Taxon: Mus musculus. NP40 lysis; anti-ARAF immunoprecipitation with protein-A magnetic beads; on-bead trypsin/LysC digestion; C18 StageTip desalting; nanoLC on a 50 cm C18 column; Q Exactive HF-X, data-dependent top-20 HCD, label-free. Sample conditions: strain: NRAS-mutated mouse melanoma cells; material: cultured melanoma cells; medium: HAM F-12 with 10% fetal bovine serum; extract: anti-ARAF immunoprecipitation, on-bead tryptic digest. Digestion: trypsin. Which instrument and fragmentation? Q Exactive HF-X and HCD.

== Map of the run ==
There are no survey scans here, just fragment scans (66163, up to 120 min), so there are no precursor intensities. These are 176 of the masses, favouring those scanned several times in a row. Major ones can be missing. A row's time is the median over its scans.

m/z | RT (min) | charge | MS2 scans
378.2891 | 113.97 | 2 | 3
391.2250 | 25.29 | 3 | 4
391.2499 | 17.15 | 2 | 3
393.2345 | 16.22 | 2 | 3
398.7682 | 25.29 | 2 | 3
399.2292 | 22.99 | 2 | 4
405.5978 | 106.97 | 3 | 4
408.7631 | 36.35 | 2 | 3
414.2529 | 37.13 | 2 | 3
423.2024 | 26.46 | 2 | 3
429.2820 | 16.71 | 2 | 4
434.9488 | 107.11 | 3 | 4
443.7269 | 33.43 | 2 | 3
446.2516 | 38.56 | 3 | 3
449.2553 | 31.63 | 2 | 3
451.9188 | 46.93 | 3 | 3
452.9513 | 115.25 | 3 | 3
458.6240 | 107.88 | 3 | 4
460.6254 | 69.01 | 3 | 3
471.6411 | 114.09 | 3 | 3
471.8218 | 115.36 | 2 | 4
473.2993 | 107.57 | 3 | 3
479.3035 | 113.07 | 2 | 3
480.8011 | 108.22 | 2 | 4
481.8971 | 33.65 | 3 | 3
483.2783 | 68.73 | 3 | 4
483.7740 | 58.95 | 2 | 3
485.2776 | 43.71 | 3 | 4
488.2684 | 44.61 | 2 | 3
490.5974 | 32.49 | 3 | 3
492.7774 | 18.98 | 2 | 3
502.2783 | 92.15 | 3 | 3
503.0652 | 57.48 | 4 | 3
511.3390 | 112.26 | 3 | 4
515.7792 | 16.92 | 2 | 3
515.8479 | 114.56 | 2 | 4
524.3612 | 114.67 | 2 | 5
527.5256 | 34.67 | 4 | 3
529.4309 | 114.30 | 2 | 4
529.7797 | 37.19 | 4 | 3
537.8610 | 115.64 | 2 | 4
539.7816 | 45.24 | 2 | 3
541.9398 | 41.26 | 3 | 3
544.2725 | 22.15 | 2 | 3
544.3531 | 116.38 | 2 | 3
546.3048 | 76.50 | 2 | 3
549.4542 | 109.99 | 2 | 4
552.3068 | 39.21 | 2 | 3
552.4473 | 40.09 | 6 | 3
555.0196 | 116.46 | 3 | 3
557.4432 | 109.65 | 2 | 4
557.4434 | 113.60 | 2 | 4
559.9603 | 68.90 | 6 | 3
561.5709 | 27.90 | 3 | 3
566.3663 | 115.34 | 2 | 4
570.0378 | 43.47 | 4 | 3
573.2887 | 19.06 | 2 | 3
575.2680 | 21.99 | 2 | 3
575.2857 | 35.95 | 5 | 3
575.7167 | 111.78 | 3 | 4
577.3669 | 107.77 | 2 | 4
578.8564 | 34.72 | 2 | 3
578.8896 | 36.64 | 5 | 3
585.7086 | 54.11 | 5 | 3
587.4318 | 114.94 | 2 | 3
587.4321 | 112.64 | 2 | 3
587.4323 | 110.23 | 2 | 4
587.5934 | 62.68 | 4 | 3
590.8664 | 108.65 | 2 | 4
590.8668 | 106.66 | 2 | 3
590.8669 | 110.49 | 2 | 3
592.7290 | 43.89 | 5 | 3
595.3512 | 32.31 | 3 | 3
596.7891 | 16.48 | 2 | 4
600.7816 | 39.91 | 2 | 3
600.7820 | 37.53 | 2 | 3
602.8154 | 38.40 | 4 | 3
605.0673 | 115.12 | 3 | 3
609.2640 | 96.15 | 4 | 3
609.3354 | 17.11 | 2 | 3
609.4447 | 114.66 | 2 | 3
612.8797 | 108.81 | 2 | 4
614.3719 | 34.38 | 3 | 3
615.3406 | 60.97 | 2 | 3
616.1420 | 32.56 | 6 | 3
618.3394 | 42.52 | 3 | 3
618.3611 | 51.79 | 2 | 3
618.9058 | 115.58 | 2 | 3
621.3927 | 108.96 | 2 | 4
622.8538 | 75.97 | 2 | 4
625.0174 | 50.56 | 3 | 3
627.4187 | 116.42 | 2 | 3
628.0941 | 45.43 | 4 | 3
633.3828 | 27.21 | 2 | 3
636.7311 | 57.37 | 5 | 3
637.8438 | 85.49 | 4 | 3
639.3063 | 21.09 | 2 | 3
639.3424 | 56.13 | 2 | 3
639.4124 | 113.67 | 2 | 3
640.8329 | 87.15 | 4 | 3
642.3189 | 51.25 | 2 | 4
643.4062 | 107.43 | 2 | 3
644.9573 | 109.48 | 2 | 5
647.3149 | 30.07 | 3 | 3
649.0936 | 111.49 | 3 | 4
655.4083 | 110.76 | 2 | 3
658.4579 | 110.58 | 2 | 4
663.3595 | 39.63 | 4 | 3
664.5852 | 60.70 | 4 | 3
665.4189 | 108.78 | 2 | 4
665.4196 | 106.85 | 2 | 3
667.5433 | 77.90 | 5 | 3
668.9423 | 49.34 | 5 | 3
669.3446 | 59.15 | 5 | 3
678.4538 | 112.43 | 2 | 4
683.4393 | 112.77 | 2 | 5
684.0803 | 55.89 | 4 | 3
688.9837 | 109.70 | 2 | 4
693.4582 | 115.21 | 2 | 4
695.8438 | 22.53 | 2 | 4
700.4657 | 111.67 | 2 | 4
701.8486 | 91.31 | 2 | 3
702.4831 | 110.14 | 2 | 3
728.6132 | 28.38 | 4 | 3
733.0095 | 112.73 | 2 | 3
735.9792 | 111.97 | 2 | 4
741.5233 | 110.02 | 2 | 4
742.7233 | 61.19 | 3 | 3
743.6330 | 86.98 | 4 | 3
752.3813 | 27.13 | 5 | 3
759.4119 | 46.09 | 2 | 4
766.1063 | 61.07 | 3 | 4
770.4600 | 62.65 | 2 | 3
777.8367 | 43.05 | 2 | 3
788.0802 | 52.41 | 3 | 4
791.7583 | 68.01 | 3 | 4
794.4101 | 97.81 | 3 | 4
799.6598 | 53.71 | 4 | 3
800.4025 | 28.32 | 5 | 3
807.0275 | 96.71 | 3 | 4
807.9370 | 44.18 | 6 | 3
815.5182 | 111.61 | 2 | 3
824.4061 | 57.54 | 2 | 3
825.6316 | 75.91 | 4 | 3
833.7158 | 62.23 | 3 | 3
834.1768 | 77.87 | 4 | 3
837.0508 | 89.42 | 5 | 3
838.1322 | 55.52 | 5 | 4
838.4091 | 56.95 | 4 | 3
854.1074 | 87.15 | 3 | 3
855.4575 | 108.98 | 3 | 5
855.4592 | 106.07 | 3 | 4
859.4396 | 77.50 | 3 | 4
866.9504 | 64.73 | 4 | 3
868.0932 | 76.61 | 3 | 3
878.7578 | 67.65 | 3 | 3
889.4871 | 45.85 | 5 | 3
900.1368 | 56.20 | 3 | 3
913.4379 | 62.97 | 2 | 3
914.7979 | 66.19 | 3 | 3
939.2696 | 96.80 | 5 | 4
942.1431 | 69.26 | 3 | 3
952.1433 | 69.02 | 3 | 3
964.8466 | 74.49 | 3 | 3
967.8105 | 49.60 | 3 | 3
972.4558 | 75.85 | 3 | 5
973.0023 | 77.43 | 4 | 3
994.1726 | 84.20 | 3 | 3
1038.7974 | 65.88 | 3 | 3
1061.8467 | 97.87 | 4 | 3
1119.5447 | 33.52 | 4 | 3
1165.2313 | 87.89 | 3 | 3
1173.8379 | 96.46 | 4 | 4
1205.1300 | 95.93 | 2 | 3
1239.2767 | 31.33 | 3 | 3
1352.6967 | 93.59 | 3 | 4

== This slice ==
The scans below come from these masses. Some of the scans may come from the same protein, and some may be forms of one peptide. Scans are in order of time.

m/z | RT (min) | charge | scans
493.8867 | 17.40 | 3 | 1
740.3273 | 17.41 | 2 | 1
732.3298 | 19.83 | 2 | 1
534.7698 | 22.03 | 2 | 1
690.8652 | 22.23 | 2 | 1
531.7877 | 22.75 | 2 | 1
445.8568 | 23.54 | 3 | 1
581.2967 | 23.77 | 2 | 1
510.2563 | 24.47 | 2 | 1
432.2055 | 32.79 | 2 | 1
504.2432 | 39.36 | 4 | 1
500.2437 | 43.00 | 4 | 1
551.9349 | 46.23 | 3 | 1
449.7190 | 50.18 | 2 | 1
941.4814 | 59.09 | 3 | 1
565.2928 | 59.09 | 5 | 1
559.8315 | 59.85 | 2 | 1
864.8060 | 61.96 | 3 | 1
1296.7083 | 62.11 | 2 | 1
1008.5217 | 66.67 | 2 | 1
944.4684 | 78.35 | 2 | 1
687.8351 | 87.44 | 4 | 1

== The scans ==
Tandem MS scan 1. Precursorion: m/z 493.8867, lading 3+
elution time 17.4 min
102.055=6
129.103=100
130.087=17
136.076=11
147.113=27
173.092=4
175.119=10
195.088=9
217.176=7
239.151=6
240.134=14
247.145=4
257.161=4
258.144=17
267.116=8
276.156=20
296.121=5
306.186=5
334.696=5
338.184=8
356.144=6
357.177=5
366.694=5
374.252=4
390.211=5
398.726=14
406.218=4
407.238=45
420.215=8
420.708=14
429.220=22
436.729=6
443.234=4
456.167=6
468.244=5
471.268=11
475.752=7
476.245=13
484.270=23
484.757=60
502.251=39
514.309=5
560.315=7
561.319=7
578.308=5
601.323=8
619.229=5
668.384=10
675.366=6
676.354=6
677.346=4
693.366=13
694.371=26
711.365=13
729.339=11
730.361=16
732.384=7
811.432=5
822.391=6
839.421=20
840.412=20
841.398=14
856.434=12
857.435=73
Putative peptide: GHM(+15.99)NYEGPGM(+15.99)ARK
Probability correct: 0.90
Competing matches: none found
From: Serine/threonine-protein kinase WNK1 (Wnk1, P83741)
Fragment ions:
mz,ion
129.10,y1-H2O
147.11,y1
130.09,y1-NH3
136.08,imm. Y
668.38,y7-CH4SO
195.09,b2
338.18,y6++
732.38,y7
675.37,y6
456.17,b4
102.06,imm. E
366.69,y7++
306.19,y6-CH4SO++
578.31,y5
514.31,y5-CH4SO
334.70,y7-CH4SO++
619.23,b5
374.25,y3
Apparently also in the isolation window: KQEVPEEK/2 at m/z 493.76, with b2 257.16, y2 276.16, y4 502.25, y5 601.32, b6 711.37, y6 730.36, b7 840.41

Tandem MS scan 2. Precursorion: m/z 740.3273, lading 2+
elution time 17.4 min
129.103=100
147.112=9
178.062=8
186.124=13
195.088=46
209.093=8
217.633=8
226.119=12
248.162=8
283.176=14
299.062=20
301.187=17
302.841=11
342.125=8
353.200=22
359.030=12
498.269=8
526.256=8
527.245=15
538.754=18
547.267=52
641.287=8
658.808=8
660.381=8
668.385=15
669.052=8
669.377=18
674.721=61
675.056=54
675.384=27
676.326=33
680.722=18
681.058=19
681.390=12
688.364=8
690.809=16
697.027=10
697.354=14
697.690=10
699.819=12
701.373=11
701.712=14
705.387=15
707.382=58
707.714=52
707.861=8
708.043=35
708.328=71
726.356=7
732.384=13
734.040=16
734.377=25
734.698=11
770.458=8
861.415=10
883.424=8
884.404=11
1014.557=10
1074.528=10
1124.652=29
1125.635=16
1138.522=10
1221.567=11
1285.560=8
The same neutral mass as scan 1, in a different charge state and at about the same time. Recurring here: scan 1's b2, y1 and y7.
Putative peptide: GHM(+15.99)NYEGPGM(+15.99)ARK
Probability correct: 0.90
Competing matches: none found
From: Serine/threonine-protein kinase WNK1 (Wnk1, P83741)
Fragment ions:
mz,ion
129.10,y1-H2O
708.33,p-CH4SO++
195.09,b2
668.39,y7-CH4SO
732.38,y7
1221.57,y11-CH4SO
861.42,y8
1138.52,y10
1074.53,y10-CH4SO
147.11,y1
342.13,b3
1285.56,y11

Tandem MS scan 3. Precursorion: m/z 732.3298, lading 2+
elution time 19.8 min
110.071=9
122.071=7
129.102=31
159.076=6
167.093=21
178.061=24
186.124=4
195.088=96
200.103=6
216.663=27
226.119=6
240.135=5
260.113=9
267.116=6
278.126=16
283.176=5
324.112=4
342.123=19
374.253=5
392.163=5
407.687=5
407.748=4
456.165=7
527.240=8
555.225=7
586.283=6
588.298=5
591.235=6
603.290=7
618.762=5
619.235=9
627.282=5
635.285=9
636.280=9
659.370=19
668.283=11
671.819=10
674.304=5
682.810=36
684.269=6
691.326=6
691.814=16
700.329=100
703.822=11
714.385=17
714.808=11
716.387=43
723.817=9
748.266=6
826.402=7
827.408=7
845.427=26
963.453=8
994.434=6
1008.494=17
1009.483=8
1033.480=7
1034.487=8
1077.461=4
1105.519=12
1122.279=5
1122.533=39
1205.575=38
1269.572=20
Compared with scan 1, the neutral mass is about 15.99 Da lighter. Recurring here: that scan's b2, b4, b5 and y3. Moved by the same mass: scan 1's y6 to 659.37, y7 to 716.39.
Putative peptide: GHM(+15.99)NYEGPGMARK
Probability correct: 0.99
Competing matches: none found
From: Serine/threonine-protein kinase WNK1 (Wnk1, P83741)
Fragment ions:
mz,ion
700.33,p-CH4SO++
195.09,b2
716.39,y7
1122.53,y10
1205.58,y11-CH4SO
129.10,y1-H2O
845.43,y8
167.09,a2
1269.57,y11
659.37,y6
342.12,b3
1008.49,y9
278.13,b3-CH4SO
1105.52,y10-NH3
703.82,y12++
671.82,y12-CH4SO++
110.07,imm. H
723.82,p-NH3++
635.29,y11++
619.24,b5
827.41,y8-H2O
456.17,b4
603.29,y11-CH4SO++
684.27,b6-CH4SO
591.24,a5
748.27,b6
374.25,y3
324.11,b3-H2O

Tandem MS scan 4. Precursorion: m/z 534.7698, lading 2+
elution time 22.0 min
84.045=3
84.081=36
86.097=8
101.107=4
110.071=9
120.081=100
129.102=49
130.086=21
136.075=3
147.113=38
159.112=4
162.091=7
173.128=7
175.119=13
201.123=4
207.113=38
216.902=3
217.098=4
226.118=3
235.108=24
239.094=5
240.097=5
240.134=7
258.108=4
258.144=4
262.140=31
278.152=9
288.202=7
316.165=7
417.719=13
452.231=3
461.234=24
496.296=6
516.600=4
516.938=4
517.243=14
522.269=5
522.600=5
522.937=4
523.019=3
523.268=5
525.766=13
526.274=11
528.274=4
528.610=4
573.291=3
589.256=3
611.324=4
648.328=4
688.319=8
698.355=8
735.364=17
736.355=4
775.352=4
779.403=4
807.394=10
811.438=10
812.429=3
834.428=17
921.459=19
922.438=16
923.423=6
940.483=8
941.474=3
Putative peptide: FSVSRTEDK
Probability correct: 0.99
Competing matches: none found
From: Serine/threonine-protein kinase WNK1 (Wnk1, P83741)
Fragment ions:
mz,ion
120.08,imm. F
129.10,y1-H2O
207.11,a2
147.11,y1
84.08,imm. K-NH3
262.14,y2
461.23,y8++
235.11,b2
130.09,y1-NH3
921.46,y8
834.43,y7
735.36,y6
922.44,b8
417.72,y7++
525.77,p-H2O++
807.39,b7
316.17,b3-H2O
648.33,y5
217.10,b2-H2O
101.11,imm. K
779.40,a7
84.05,imm. E-H2O
452.23,y8-H2O++

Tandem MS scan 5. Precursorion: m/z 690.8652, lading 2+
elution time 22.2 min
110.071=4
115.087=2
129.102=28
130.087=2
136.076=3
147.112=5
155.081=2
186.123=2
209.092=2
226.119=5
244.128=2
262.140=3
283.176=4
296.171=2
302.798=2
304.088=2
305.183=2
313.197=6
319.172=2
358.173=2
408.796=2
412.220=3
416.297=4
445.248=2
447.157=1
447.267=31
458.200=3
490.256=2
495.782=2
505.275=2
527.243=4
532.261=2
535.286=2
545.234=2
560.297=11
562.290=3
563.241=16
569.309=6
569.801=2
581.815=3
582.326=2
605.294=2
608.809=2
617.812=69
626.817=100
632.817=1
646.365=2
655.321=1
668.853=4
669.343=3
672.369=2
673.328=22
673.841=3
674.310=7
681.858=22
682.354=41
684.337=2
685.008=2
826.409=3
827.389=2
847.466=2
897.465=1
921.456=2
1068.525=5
Compared with scan 4, this peptide measures about 312.19 Da heavier. Recurring here: scan 4's y1, y2 and y8.
Putative peptide: VGRFSVSRTEDK
Probability correct: 0.99
Competing matches: none found
From: Serine/threonine-protein kinase WNK1 (Wnk1, P83741)
Fragment ions:
mz,ion
617.81,b11++
682.35,p-NH3++
129.10,a2
681.86,p-H2O++
560.30,b10++
313.20,b3
147.11,y1
1068.53,y9
262.14,y2
445.25,b8++
130.09,y1-NH3
296.17,b3-NH3
921.46,y8
646.37,b6
244.13,y2-H2O
608.81,b11-H2O++
495.78,b9++
632.82,y11-NH3++

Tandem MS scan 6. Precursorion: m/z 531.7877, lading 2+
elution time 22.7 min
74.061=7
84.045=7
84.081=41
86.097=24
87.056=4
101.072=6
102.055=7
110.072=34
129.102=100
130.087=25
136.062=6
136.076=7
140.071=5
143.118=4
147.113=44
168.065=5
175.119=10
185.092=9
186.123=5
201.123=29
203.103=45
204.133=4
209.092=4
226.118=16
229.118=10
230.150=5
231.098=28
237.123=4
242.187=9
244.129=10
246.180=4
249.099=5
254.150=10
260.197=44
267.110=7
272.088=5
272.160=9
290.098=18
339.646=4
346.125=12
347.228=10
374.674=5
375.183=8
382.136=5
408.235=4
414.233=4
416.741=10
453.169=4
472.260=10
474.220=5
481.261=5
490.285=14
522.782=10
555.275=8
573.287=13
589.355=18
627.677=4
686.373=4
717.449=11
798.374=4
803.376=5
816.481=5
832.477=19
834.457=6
Putative peptide: TEDKVTELK
Probability correct: 0.99
Competing matches: none found
From: Serine/threonine-protein kinase WNK1 (Wnk1, P83741)
Fragment ions:
mz,ion
129.10,y1-H2O
203.10,a2
260.20,y2
147.11,y1
84.08,imm. K-NH3
201.12,internal VT
231.10,b2
130.09,y1-NH3
86.10,imm. L/I
832.48,y7
589.36,y5
490.29,y4
573.29,b5
346.13,b3
717.45,y6
522.78,p-H2O++
244.13,internal DK
416.74,y7++
472.26,y8-H2O++
242.19,y2-H2O
555.28,b5-H2O
84.05,imm. E-H2O
102.06,imm. E
74.06,a1
481.26,y8++
803.38,b7
474.22,b4

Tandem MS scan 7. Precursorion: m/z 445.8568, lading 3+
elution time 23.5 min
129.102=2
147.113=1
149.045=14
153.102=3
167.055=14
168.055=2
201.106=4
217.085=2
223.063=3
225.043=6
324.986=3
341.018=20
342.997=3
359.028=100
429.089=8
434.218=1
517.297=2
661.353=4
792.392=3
Putative peptide: GHM(+15.99)NYEGPGMAR
Probability correct: 0.55
Competing matches: none found
From: Serine/threonine-protein kinase WNK1 (Wnk1, P83741), if the peptide is right
Fragment ions:
mz,ion
434.22,y4

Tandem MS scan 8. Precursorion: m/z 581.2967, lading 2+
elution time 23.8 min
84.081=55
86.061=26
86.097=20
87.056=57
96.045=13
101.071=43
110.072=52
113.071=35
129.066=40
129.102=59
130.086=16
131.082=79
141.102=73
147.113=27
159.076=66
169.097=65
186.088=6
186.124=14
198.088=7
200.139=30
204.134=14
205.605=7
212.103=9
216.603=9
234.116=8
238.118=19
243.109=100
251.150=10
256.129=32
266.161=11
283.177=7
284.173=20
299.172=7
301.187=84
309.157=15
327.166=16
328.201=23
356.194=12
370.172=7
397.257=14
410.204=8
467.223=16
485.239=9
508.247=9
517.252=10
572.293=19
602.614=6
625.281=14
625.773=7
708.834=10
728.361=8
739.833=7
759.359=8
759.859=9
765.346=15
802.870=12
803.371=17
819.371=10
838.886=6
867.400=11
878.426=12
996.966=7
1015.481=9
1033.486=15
Putative peptide: KGTFTDDLHK
Probability correct: 0.99
Competing matches: none found
From: Serine/threonine-protein kinase WNK1 (Wnk1, P83741) (or a close relative)
Fragment ions:
mz,ion
169.10,b2-NH3
129.10,y1-H2O
84.08,imm. K-NH3
110.07,imm. H
147.11,y1
86.10,imm. L/I
284.17,y2
572.29,p-H2O++
130.09,y1-NH3
1033.49,y9
765.35,b7
186.12,b2
397.26,y3
878.43,b8
266.16,y2-H2O
517.25,y9++
1015.48,b9
508.25,b9++
728.36,y6

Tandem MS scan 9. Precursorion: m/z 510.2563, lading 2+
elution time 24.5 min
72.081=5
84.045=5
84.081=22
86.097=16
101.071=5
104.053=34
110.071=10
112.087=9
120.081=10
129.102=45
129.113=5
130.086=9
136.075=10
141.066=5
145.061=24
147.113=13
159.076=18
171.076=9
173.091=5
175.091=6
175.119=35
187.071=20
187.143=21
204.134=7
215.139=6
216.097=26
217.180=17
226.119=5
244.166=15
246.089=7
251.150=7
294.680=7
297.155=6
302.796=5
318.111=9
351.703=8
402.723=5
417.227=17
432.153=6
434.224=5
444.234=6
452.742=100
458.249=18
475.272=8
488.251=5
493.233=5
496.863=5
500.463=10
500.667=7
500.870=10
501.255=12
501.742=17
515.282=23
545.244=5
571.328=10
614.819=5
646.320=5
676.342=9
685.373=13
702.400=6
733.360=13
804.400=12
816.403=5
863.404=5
Putative peptide: DAMNLSGRR
Probability correct: 0.99
Competing matches: none found
From: Serine/threonine-protein kinase WNK1 (Wnk1, P83741)
Fragment ions:
mz,ion
452.74,y8++
175.12,y1
104.05,imm. M
145.06,internal SG
187.07,b2
159.08,a2
458.25,y4-NH3
417.23,y7++
501.74,p-NH3++
86.10,imm. L/I
685.37,y6-NH3
501.26,p-H2O++
571.33,y5-NH3
318.11,b3
112.09,imm. R-NH3
475.27,y4
351.70,y6++
246.09,internal MN
294.68,y5++
432.15,b4
444.23,y8-NH3++
702.40,y6
816.40,y7-NH3
545.24,b5
129.11,imm. R

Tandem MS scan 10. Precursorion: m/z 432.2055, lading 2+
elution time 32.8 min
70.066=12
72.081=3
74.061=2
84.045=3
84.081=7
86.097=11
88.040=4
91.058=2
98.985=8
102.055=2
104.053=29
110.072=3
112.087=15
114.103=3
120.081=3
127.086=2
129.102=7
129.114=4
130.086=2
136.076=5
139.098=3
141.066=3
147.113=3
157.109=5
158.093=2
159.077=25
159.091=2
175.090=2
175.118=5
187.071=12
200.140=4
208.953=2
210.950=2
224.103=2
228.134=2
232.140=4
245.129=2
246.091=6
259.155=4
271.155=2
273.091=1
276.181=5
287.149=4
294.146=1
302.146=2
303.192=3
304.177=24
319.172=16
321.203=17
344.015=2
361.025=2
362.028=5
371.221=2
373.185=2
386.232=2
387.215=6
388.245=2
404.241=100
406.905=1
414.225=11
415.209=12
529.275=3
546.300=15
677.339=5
Against scan 9, the neutral mass is about 156.10 Da lighter. Recurring here: scan 9's b2 and y1. Moved by the same mass: that scan's y4 to 319.17 (y3 here), y6 to 546.30 (y5 here).
Putative peptide: DAMNLSGR
Probability correct: 0.98
Competing matches: none found
From: Serine/threonine-protein kinase WNK1 (Wnk1, P83741)
Fragment ions:
mz,ion
104.05,imm. M
159.08,a2
319.17,y3
546.30,y5
112.09,imm. R-NH3
187.07,b2
86.10,imm. L/I
175.12,y1
677.34,y6
157.11,y1-H2O
88.04,a1
129.11,imm. R
232.14,y2
529.28,y5-NH3
158.09,y1-NH3
302.15,y3-NH3

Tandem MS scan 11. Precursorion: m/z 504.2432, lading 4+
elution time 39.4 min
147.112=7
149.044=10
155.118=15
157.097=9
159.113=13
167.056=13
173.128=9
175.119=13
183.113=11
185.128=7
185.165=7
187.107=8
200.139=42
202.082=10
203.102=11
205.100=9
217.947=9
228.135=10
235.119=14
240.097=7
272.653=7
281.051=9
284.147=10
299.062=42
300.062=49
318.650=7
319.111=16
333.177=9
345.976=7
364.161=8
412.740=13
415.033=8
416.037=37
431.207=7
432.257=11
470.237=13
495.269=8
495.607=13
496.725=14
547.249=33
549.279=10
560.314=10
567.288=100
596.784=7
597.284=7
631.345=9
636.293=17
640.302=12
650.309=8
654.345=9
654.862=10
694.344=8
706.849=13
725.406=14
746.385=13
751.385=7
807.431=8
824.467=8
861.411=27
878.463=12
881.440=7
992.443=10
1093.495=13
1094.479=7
Putative peptide: M(+15.99)GRFQVSVTMDDAQKER
Probability correct: 0.99
Competing matches: none found
From: Serine/threonine-protein kinase WNK1 (Wnk1, P83741)
Fragment ions:
mz,ion
547.25,y9++
861.41,y7
636.29,b5
496.73,y8++
175.12,y1
1093.50,y9
746.39,y6
640.30,y11++
432.26,y3
560.31,y4
992.44,y8
631.35,y5
333.18,a3
597.28,y10++ isotope
318.65,b5++
431.21,y7++
596.78,y10++

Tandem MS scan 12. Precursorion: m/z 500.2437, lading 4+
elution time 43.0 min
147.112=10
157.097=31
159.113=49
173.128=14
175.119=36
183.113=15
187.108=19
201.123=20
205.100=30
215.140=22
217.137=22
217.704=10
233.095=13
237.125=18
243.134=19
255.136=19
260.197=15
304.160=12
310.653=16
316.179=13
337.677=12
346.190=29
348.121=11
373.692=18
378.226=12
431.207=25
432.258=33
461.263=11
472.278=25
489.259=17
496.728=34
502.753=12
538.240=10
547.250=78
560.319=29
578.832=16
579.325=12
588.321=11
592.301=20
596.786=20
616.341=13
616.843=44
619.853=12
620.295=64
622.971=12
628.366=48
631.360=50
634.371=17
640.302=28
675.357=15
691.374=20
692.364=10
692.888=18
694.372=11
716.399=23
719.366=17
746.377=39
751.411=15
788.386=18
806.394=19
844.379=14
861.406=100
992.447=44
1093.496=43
Compared with scan 11, this peptide measures about 16.00 Da lighter. Shared peaks include that scan's y7, y7++, y8, y8++, y9, y9++, y10++ and y11++. Moved by the same mass, divided by the ion's charge: that scan's b5 to 620.30, b5++ to 310.65.
Putative peptide: MGRFQVSVTMDDAQKER
Probability correct: 0.99
Competing matches: none found
From: Serine/threonine-protein kinase WNK1 (Wnk1, P83741)
Fragment ions:
mz,ion
861.41,y7
547.25,y9++
620.30,b5
631.36,y5
159.11,internal VS-CO
992.45,y8
1093.50,y9
746.38,y6
175.12,y1
496.73,y8++
432.26,y3
205.10,internal TM-CO
560.32,y4
640.30,y11++
431.21,y7++
596.79,y10++
201.12,internal VT
592.30,a5
691.37,a6
187.11,internal VS
806.39,b7
373.69,y6++
788.39,b7-H2O
489.26,internal GRFQ
719.37,b6
310.65,b5++
183.11,internal VT-H2O
844.38,y7-NH3
173.13,internal VT-CO
233.10,internal TM
316.18,y5++
304.16,y2
622.97,y16+++
348.12,internal TMD
538.24,y9-H2O++

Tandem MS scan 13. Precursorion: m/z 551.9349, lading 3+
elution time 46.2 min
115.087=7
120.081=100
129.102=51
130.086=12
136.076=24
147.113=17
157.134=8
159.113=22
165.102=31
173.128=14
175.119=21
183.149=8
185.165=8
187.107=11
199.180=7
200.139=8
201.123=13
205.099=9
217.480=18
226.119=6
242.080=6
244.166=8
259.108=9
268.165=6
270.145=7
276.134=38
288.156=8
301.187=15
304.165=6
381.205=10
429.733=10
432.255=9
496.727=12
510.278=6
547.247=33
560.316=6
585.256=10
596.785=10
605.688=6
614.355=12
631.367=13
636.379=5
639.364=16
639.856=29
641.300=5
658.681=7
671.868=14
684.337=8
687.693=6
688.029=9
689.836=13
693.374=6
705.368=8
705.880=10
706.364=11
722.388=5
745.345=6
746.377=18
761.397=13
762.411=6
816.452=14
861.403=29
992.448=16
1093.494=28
Compared with scan 12, this peptide measures about 344.16 Da lighter. Shared peaks include that scan's y4, y6, y7, y8, y8++, y9, y9++ and y10++. Moved by the same mass: that scan's b5 to 276.13 (b2 here).
Putative peptide: FQVSVTMDDAQKER
Probability correct: 0.99
Competing matches: none found
From: Serine/threonine-protein kinase WNK1 (Wnk1, P83741)
Fragment ions:
mz,ion
120.08,imm. F
276.13,b2
547.25,y9++
861.40,y7
1093.49,y9
175.12,y1
746.38,y6
992.45,y8
689.84,y12++
496.73,y8++
596.79,y10++
432.26,y3
259.11,b2-NH3
288.16,internal SVT
270.15,internal SVT-H2O
304.17,y2
560.32,y4
745.35,y13-NH3++

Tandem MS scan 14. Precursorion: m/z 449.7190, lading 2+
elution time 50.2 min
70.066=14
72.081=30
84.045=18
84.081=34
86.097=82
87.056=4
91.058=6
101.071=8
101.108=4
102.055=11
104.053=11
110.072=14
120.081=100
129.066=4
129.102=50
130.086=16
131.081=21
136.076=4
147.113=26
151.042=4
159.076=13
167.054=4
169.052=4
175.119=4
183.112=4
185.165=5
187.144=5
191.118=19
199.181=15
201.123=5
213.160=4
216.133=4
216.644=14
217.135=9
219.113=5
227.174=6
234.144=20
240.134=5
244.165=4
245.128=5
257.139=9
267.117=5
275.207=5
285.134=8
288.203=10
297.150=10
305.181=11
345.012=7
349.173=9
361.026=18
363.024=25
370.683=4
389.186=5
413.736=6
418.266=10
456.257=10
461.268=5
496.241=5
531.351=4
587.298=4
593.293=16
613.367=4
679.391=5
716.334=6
Putative peptide: SAFPFSDK
Probability correct: 0.75
Competing matches: none found
From: Clathrin interactor 1 (Clint1, Q99KN9), if the peptide is right
Fragment ions:
mz,ion
120.08,imm. F
129.10,y1-H2O
84.08,imm. K-NH3
147.11,y1
131.08,a2
593.29,y5
130.09,y1-NH3
70.07,imm. P
159.08,b2
297.15,y5++
349.17,y3
496.24,y4
370.68,y6++
101.11,imm. K

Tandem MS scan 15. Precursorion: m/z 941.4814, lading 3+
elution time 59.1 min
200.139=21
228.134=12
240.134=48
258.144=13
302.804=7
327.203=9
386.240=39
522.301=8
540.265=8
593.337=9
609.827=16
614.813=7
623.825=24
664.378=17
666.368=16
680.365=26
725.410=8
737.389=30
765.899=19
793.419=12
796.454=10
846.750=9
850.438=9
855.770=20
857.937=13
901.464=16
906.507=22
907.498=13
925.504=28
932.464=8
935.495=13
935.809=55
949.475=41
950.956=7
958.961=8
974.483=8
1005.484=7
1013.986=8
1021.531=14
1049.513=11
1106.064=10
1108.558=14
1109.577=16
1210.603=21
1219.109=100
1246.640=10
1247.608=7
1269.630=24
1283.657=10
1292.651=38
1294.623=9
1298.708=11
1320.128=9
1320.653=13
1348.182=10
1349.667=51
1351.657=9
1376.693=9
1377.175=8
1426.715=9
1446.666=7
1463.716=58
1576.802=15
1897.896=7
Putative peptide: KEKPELAEPSHLNGPSSDLEAAFLSR
Probability correct: 0.99
Competing matches: none found
From: Serine/threonine-protein kinase WNK1 (Wnk1, P83741)
Fragment ions:
mz,ion
1219.11,y23++
1463.72,y14
935.81,p-NH3+++
1349.67,y13
240.13,b2-H2O
949.48,y18++
386.24,b3
1292.65,y12
737.39,b13++
925.50,b8
680.37,b12++
623.83,b11++
906.51,y8
1210.60,y23-NH3++
200.14,internal LN-CO
855.77,y24+++
765.90,b14++
664.38,y6
901.46,b17++
1109.58,b10
1576.80,y15
1021.53,y9
1108.56,y10
857.94,b16++
935.50,p-H2O+++
907.50,b8-H2O
258.14,b2
793.42,y7
228.13,internal LN
1049.51,y20++
1106.06,y21++
796.45,b7
1246.64,b11
593.34,y5
1013.99,y19++
540.27,internal PELAE
725.41,b6
522.30,y4
958.96,b18++
1005.48,y19-NH3++
614.81,b11-H2O++
1446.67,y14-NH3

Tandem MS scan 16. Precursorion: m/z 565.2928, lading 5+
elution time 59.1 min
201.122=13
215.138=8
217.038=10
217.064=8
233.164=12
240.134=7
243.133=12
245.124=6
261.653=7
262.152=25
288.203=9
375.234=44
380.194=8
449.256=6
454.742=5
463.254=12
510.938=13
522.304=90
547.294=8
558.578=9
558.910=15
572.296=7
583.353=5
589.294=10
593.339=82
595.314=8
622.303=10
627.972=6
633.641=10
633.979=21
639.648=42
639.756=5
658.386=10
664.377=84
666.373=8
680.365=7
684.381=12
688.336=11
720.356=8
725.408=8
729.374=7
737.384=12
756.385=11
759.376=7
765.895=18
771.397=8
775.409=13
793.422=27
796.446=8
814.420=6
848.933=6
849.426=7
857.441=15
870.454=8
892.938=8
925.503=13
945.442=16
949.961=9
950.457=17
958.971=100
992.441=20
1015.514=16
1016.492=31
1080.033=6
The same neutral mass as scan 15, in a different charge state and at about the same time. The peaks in common include scan 15's b12++, b13++, b14++, b18++, y4, y5, y6 and y7.
Putative peptide: KEKPELAEPSHLNGPSSDLEAAFLSR
Probability correct: 0.99
Competing matches: none found
From: Serine/threonine-protein kinase WNK1 (Wnk1, P83741)
Fragment ions:
mz,ion
958.97,b18++
522.30,y4
664.38,y6
593.34,y5
375.23,y3
639.65,b18+++
793.42,y7
262.15,y2
765.90,b14++
950.46,b18-NH3++
1015.51,b19++
857.44,y16++
925.50,b8
775.41,y7-H2O
201.12,internal LS
510.94,b14+++
737.38,b13++
243.13,internal EL
463.25,b8++
589.29,y11-H2O++
949.96,b18-H2O++
892.94,b17-NH3++
595.31,b5-NH3
720.36,b20+++
215.14,internal EL-CO
725.41,b6
796.45,b7
240.13,b2-H2O
680.37,b12++
572.30,b16+++
849.43,b16-NH3++
261.65,y4++
814.42,b15++
1080.03,b20++
245.12,y2-NH3
848.93,b16-H2O++
454.74,b8-NH3++

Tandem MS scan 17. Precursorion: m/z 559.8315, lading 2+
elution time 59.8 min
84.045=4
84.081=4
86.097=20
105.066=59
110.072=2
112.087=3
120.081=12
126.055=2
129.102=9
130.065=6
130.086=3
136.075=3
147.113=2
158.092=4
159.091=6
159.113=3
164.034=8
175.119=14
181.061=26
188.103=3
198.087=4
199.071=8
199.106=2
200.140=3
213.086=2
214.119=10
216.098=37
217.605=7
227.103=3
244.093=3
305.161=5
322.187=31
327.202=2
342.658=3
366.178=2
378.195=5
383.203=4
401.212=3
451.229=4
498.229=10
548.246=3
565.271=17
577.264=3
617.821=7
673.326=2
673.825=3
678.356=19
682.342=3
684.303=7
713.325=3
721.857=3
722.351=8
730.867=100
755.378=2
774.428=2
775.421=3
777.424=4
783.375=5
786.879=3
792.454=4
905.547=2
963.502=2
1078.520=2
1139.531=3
Putative peptide: VNLAELFKGK
Probability correct: 0.90
Competing matches: none found
From: Peroxiredoxin-5, mitochondrial (Prdx5, P99029)
Fragment ions:
mz,ion
86.10,imm. L/I
120.08,imm. F
214.12,b2
129.10,y1-H2O
792.45,y7
84.08,imm. K-NH3
84.05,imm. E-H2O
130.09,y1-NH3
147.11,y1
905.55,y8
327.20,b3

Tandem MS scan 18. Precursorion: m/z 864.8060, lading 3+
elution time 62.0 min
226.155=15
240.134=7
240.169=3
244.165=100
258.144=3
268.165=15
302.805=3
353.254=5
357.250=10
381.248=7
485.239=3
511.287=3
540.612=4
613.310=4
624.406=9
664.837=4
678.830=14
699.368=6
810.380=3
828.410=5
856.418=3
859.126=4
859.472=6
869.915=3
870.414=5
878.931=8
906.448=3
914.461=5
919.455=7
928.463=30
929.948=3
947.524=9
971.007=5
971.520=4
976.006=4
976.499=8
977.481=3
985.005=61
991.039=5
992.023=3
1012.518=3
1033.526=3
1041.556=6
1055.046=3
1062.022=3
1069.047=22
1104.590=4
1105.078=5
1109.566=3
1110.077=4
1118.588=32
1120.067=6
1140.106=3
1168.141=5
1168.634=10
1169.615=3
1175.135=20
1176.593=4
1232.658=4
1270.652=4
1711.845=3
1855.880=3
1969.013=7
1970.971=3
Putative peptide: KEGPVTSPPFRDSEQTVIPAVIPK
Probability correct: 0.99
Competing matches: none found
From: Serine/threonine-protein kinase WNK1 (Wnk1, P83741)
Fragment ions:
mz,ion
244.17,y2
985.01,b18++
1118.59,b21++
928.46,b17++
1069.05,b20++
1175.14,b22++
268.17,internal PAV
226.16,y2-H2O
1168.63,y22++ isotope
357.25,y3
624.41,y6
947.52,y17++
976.50,b18-NH3++
878.93,b16++
919.46,b17-H2O++
1969.01,b18
381.25,internal VIPA
240.13,b2-H2O
699.37,b7
1041.56,y19++
1168.14,y22++
991.04,y18++
828.41,b15++
870.41,b16-NH3++
1110.08,b21-NH3++
859.13,p-NH3+++
1232.66,y23++
976.01,b18-H2O++
613.31,internal PPFRD
258.14,b2
869.92,b16-H2O++
1109.57,b21-H2O++
1033.53,b19++
511.29,b5

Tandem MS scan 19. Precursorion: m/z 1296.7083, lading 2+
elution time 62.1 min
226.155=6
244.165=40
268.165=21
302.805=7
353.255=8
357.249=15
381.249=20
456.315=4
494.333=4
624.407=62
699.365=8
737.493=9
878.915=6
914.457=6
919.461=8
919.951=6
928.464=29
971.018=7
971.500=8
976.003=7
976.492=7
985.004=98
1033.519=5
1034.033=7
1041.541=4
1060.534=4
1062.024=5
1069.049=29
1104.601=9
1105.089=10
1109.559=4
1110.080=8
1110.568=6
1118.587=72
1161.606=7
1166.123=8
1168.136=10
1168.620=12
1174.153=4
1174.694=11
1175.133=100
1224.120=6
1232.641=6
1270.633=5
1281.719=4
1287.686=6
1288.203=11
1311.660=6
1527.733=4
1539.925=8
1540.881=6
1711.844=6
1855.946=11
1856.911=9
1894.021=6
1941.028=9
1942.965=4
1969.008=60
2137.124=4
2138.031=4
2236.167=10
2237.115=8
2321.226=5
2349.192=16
The same neutral mass as scan 18, in a different charge state and at about the same time. Recurring here: scan 18's b20++, b21++, b22++, y2, y3, y6, y22++ and y23++.
Putative peptide: KEGPVTSPPFRDSEQTVIPAVIPK
Probability correct: 0.99
Competing matches: none found
From: Serine/threonine-protein kinase WNK1 (Wnk1, P83741)
Fragment ions:
mz,ion
1175.13,b22++
985.00,b18++
1118.59,b21++
624.41,y6
1969.01,b18
244.17,y2
928.46,b17++
1069.05,b20++
268.17,internal PAV
381.25,internal VIPA
357.25,y3
1288.20,p-NH3++
1855.95,b17
2236.17,b21
1168.14,y22++
737.49,y7
1166.12,b22-H2O++
919.46,b17-H2O++
1110.08,b21-NH3++
699.37,b7
976.00,b18-H2O++
976.49,b18-NH3++
1894.02,y17
226.16,y2-H2O
1311.66,b12
919.95,b17-NH3++
1224.12,y23-NH3++
1287.69,p-H2O++
1232.64,y23++
878.92,b16++
1033.52,b19++
456.32,y4
1109.56,b21-H2O++
1527.73,b14
1060.53,b20-NH3++
2137.12,b20
1281.72,y12

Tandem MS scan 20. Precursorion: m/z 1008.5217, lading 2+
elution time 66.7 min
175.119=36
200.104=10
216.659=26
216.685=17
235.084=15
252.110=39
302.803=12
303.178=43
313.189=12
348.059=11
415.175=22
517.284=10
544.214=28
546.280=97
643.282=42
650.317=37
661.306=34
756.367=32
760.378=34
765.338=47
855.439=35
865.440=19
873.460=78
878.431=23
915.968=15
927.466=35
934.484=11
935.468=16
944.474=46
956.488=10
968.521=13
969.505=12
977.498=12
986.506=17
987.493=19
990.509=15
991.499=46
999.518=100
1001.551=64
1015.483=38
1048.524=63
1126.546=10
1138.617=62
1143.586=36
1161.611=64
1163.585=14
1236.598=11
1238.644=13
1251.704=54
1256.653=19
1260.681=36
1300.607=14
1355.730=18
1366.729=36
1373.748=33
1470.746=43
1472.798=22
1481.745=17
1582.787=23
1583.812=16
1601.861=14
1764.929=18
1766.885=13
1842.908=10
Against scan 8, the neutral mass is about 854.45 Da heavier. Shared peaks include scan 8's b7, b8 and b9. Shifted by that mass, divided by the ion's charge: scan 8's y1 to 1001.55 (y8 here), y2 to 1138.62 (y9 here), y3 to 1251.70 (y10 here), y6 to 1582.79 (y13 here), y9++ to 944.47 (y16++ here).
Putative peptide: KGTFTDDLHKLVDNWAR
Probability correct: 0.99
Competing matches: none found
From: Serine/threonine-protein kinase WNK1 (Wnk1, P83741)
Fragment ions:
mz,ion
999.52,p-H2O++
546.28,y4
873.46,y7
1001.55,y8
1138.62,y9
1251.70,y10
765.34,b7
944.47,y16++
1470.75,b13
643.28,y5-H2O
1015.48,b9
650.32,b6
1366.73,y11
175.12,y1
1143.59,b10
855.44,y7-H2O
661.31,y5
760.38,y6
1582.79,y13
878.43,b8
865.44,y14++
987.49,a9
1256.65,b11
1355.73,b12
1481.75,y12
935.47,y16-H2O++
915.97,y15++
1238.64,b11-H2O
517.28,b5-H2O
1126.55,b10-NH3

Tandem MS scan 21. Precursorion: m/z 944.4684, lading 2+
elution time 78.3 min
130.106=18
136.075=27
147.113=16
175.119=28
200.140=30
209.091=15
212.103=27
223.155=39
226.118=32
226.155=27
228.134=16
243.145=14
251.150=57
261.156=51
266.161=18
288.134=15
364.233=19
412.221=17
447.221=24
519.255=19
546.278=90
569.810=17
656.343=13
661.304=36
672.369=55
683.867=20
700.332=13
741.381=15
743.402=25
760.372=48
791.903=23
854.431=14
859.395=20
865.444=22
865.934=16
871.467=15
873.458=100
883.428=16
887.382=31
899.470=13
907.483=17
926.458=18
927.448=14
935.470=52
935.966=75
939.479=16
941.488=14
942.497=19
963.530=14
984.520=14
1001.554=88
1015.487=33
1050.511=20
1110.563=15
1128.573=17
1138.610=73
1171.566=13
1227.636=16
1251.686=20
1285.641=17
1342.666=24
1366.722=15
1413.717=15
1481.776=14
Compared with scan 20, this peptide measures about 128.11 Da lighter. Shared peaks include that scan's y5, y6, y7, y8, y9, y10, y11 and y14++. Shifted by that mass: scan 20's b9 to 887.38 (b8 here), b10 to 1015.49 (b9 here), b12 to 1227.64 (b11 here), b13 to 1342.67 (b12 here).
Putative peptide: GTFTDDLHKLVDNWAR
Probability correct: 0.99
Competing matches: none found
From: Serine/threonine-protein kinase WNK1 (Wnk1, P83741)
Fragment ions:
mz,ion
873.46,y7
546.28,y4
1001.55,y8
935.97,p-NH3++
1138.61,y9
251.15,internal LH
935.47,p-H2O++
760.37,y6
223.16,internal LH-CO
661.30,y5
1015.49,b9
887.38,b8
175.12,y1
1342.67,b12
791.90,y13++
865.44,y14++
859.40,a8
683.87,y11++
1251.69,y10
266.16,internal HK
1128.57,b10
569.81,y9++
1227.64,b11
1366.72,y11
1110.56,b10-H2O
741.38,y12++
288.13,b3-H2O
984.52,y8-NH3

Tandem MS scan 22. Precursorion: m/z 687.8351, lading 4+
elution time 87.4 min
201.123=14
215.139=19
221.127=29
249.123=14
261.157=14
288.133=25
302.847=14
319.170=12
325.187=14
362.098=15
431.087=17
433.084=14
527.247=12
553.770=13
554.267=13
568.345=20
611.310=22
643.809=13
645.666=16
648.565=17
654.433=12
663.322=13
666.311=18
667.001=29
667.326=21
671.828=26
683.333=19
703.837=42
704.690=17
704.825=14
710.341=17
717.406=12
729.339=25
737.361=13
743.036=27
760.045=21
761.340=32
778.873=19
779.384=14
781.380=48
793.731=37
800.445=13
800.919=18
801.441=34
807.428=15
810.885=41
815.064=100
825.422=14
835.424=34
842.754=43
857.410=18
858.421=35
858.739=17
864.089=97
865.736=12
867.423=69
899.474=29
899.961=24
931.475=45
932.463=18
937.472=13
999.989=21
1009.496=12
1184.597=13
Putative peptide: GTFTDDLHKLVDNWARDAM(+15.99)NLSGR
Probability correct: 0.99
Competing matches: none found
From: Serine/threonine-protein kinase WNK1 (Wnk1, P83741)
Fragment ions:
mz,ion
815.06,y21+++
864.09,y22+++
867.42,y15++
781.38,y20+++
931.48,y16++
703.84,y12++
810.89,y14++
858.42,y15-H2O++
835.42,y15-CH4SO++
761.34,y13++
899.47,y16-CH4SO++
667.00,y17+++
221.13,internal TF-CO
743.04,y19+++
671.83,b12++
288.13,b3-H2O
999.99,y17++
683.33,p-H2O++++
857.41,b15++
858.74,b23+++
704.69,y18+++
201.12,internal LS
249.12,internal TF
553.77,y10++
554.27,y10++ isotope
663.32,b12-NH3++
319.17,y3

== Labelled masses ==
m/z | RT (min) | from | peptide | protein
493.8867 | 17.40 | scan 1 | GHM(+15.99)NYEGPGM(+15.99)ARK | Wnk1
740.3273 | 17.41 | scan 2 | GHM(+15.99)NYEGPGM(+15.99)ARK | Wnk1
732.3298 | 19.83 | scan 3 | GHM(+15.99)NYEGPGMARK | Wnk1
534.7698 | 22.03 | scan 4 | FSVSRTEDK | Wnk1
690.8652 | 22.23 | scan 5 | VGRFSVSRTEDK | Wnk1
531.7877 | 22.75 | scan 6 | TEDKVTELK | Wnk1
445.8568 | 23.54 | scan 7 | GHM(+15.99)NYEGPGMAR (uncertain) | Wnk1, if the peptide is right
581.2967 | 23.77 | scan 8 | KGTFTDDLHK | Wnk1 (or a close relative)
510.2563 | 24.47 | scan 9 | DAMNLSGRR | Wnk1
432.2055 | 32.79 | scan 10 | DAMNLSGR | Wnk1
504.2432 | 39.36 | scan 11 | M(+15.99)GRFQVSVTMDDAQKER | Wnk1
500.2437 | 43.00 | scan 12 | MGRFQVSVTMDDAQKER | Wnk1
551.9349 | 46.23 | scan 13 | FQVSVTMDDAQKER | Wnk1
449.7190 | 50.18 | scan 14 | SAFPFSDK (uncertain) | Clint1, if the peptide is right
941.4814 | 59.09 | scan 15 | KEKPELAEPSHLNGPSSDLEAAFLSR | Wnk1
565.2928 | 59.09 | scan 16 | KEKPELAEPSHLNGPSSDLEAAFLSR | Wnk1
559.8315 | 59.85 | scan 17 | VNLAELFKGK | Prdx5
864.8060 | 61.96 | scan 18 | KEGPVTSPPFRDSEQTVIPAVIPK | Wnk1
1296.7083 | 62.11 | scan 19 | KEGPVTSPPFRDSEQTVIPAVIPK | Wnk1
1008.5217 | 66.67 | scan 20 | KGTFTDDLHKLVDNWAR | Wnk1
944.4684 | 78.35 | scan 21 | GTFTDDLHKLVDNWAR | Wnk1
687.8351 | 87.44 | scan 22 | GTFTDDLHKLVDNWARDAM(+15.99)NLSGR | Wnk1

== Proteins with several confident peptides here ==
- Scans 1, 2, 3, 4, 5, 6, 8, 9, 10, 11, 12, 13, 15, 16, 18, 19, 20, 21 and 22: 14 peptides of Serine/threonine-protein kinase WNK1 (Wnk1, P83741). These scans cover residues 1852-1868, 1950-2016, 2238-2263 and 2267-2279 of its 2377 residues. 1 of the peptides could also come from a close relative. Scan 7 may belong here too.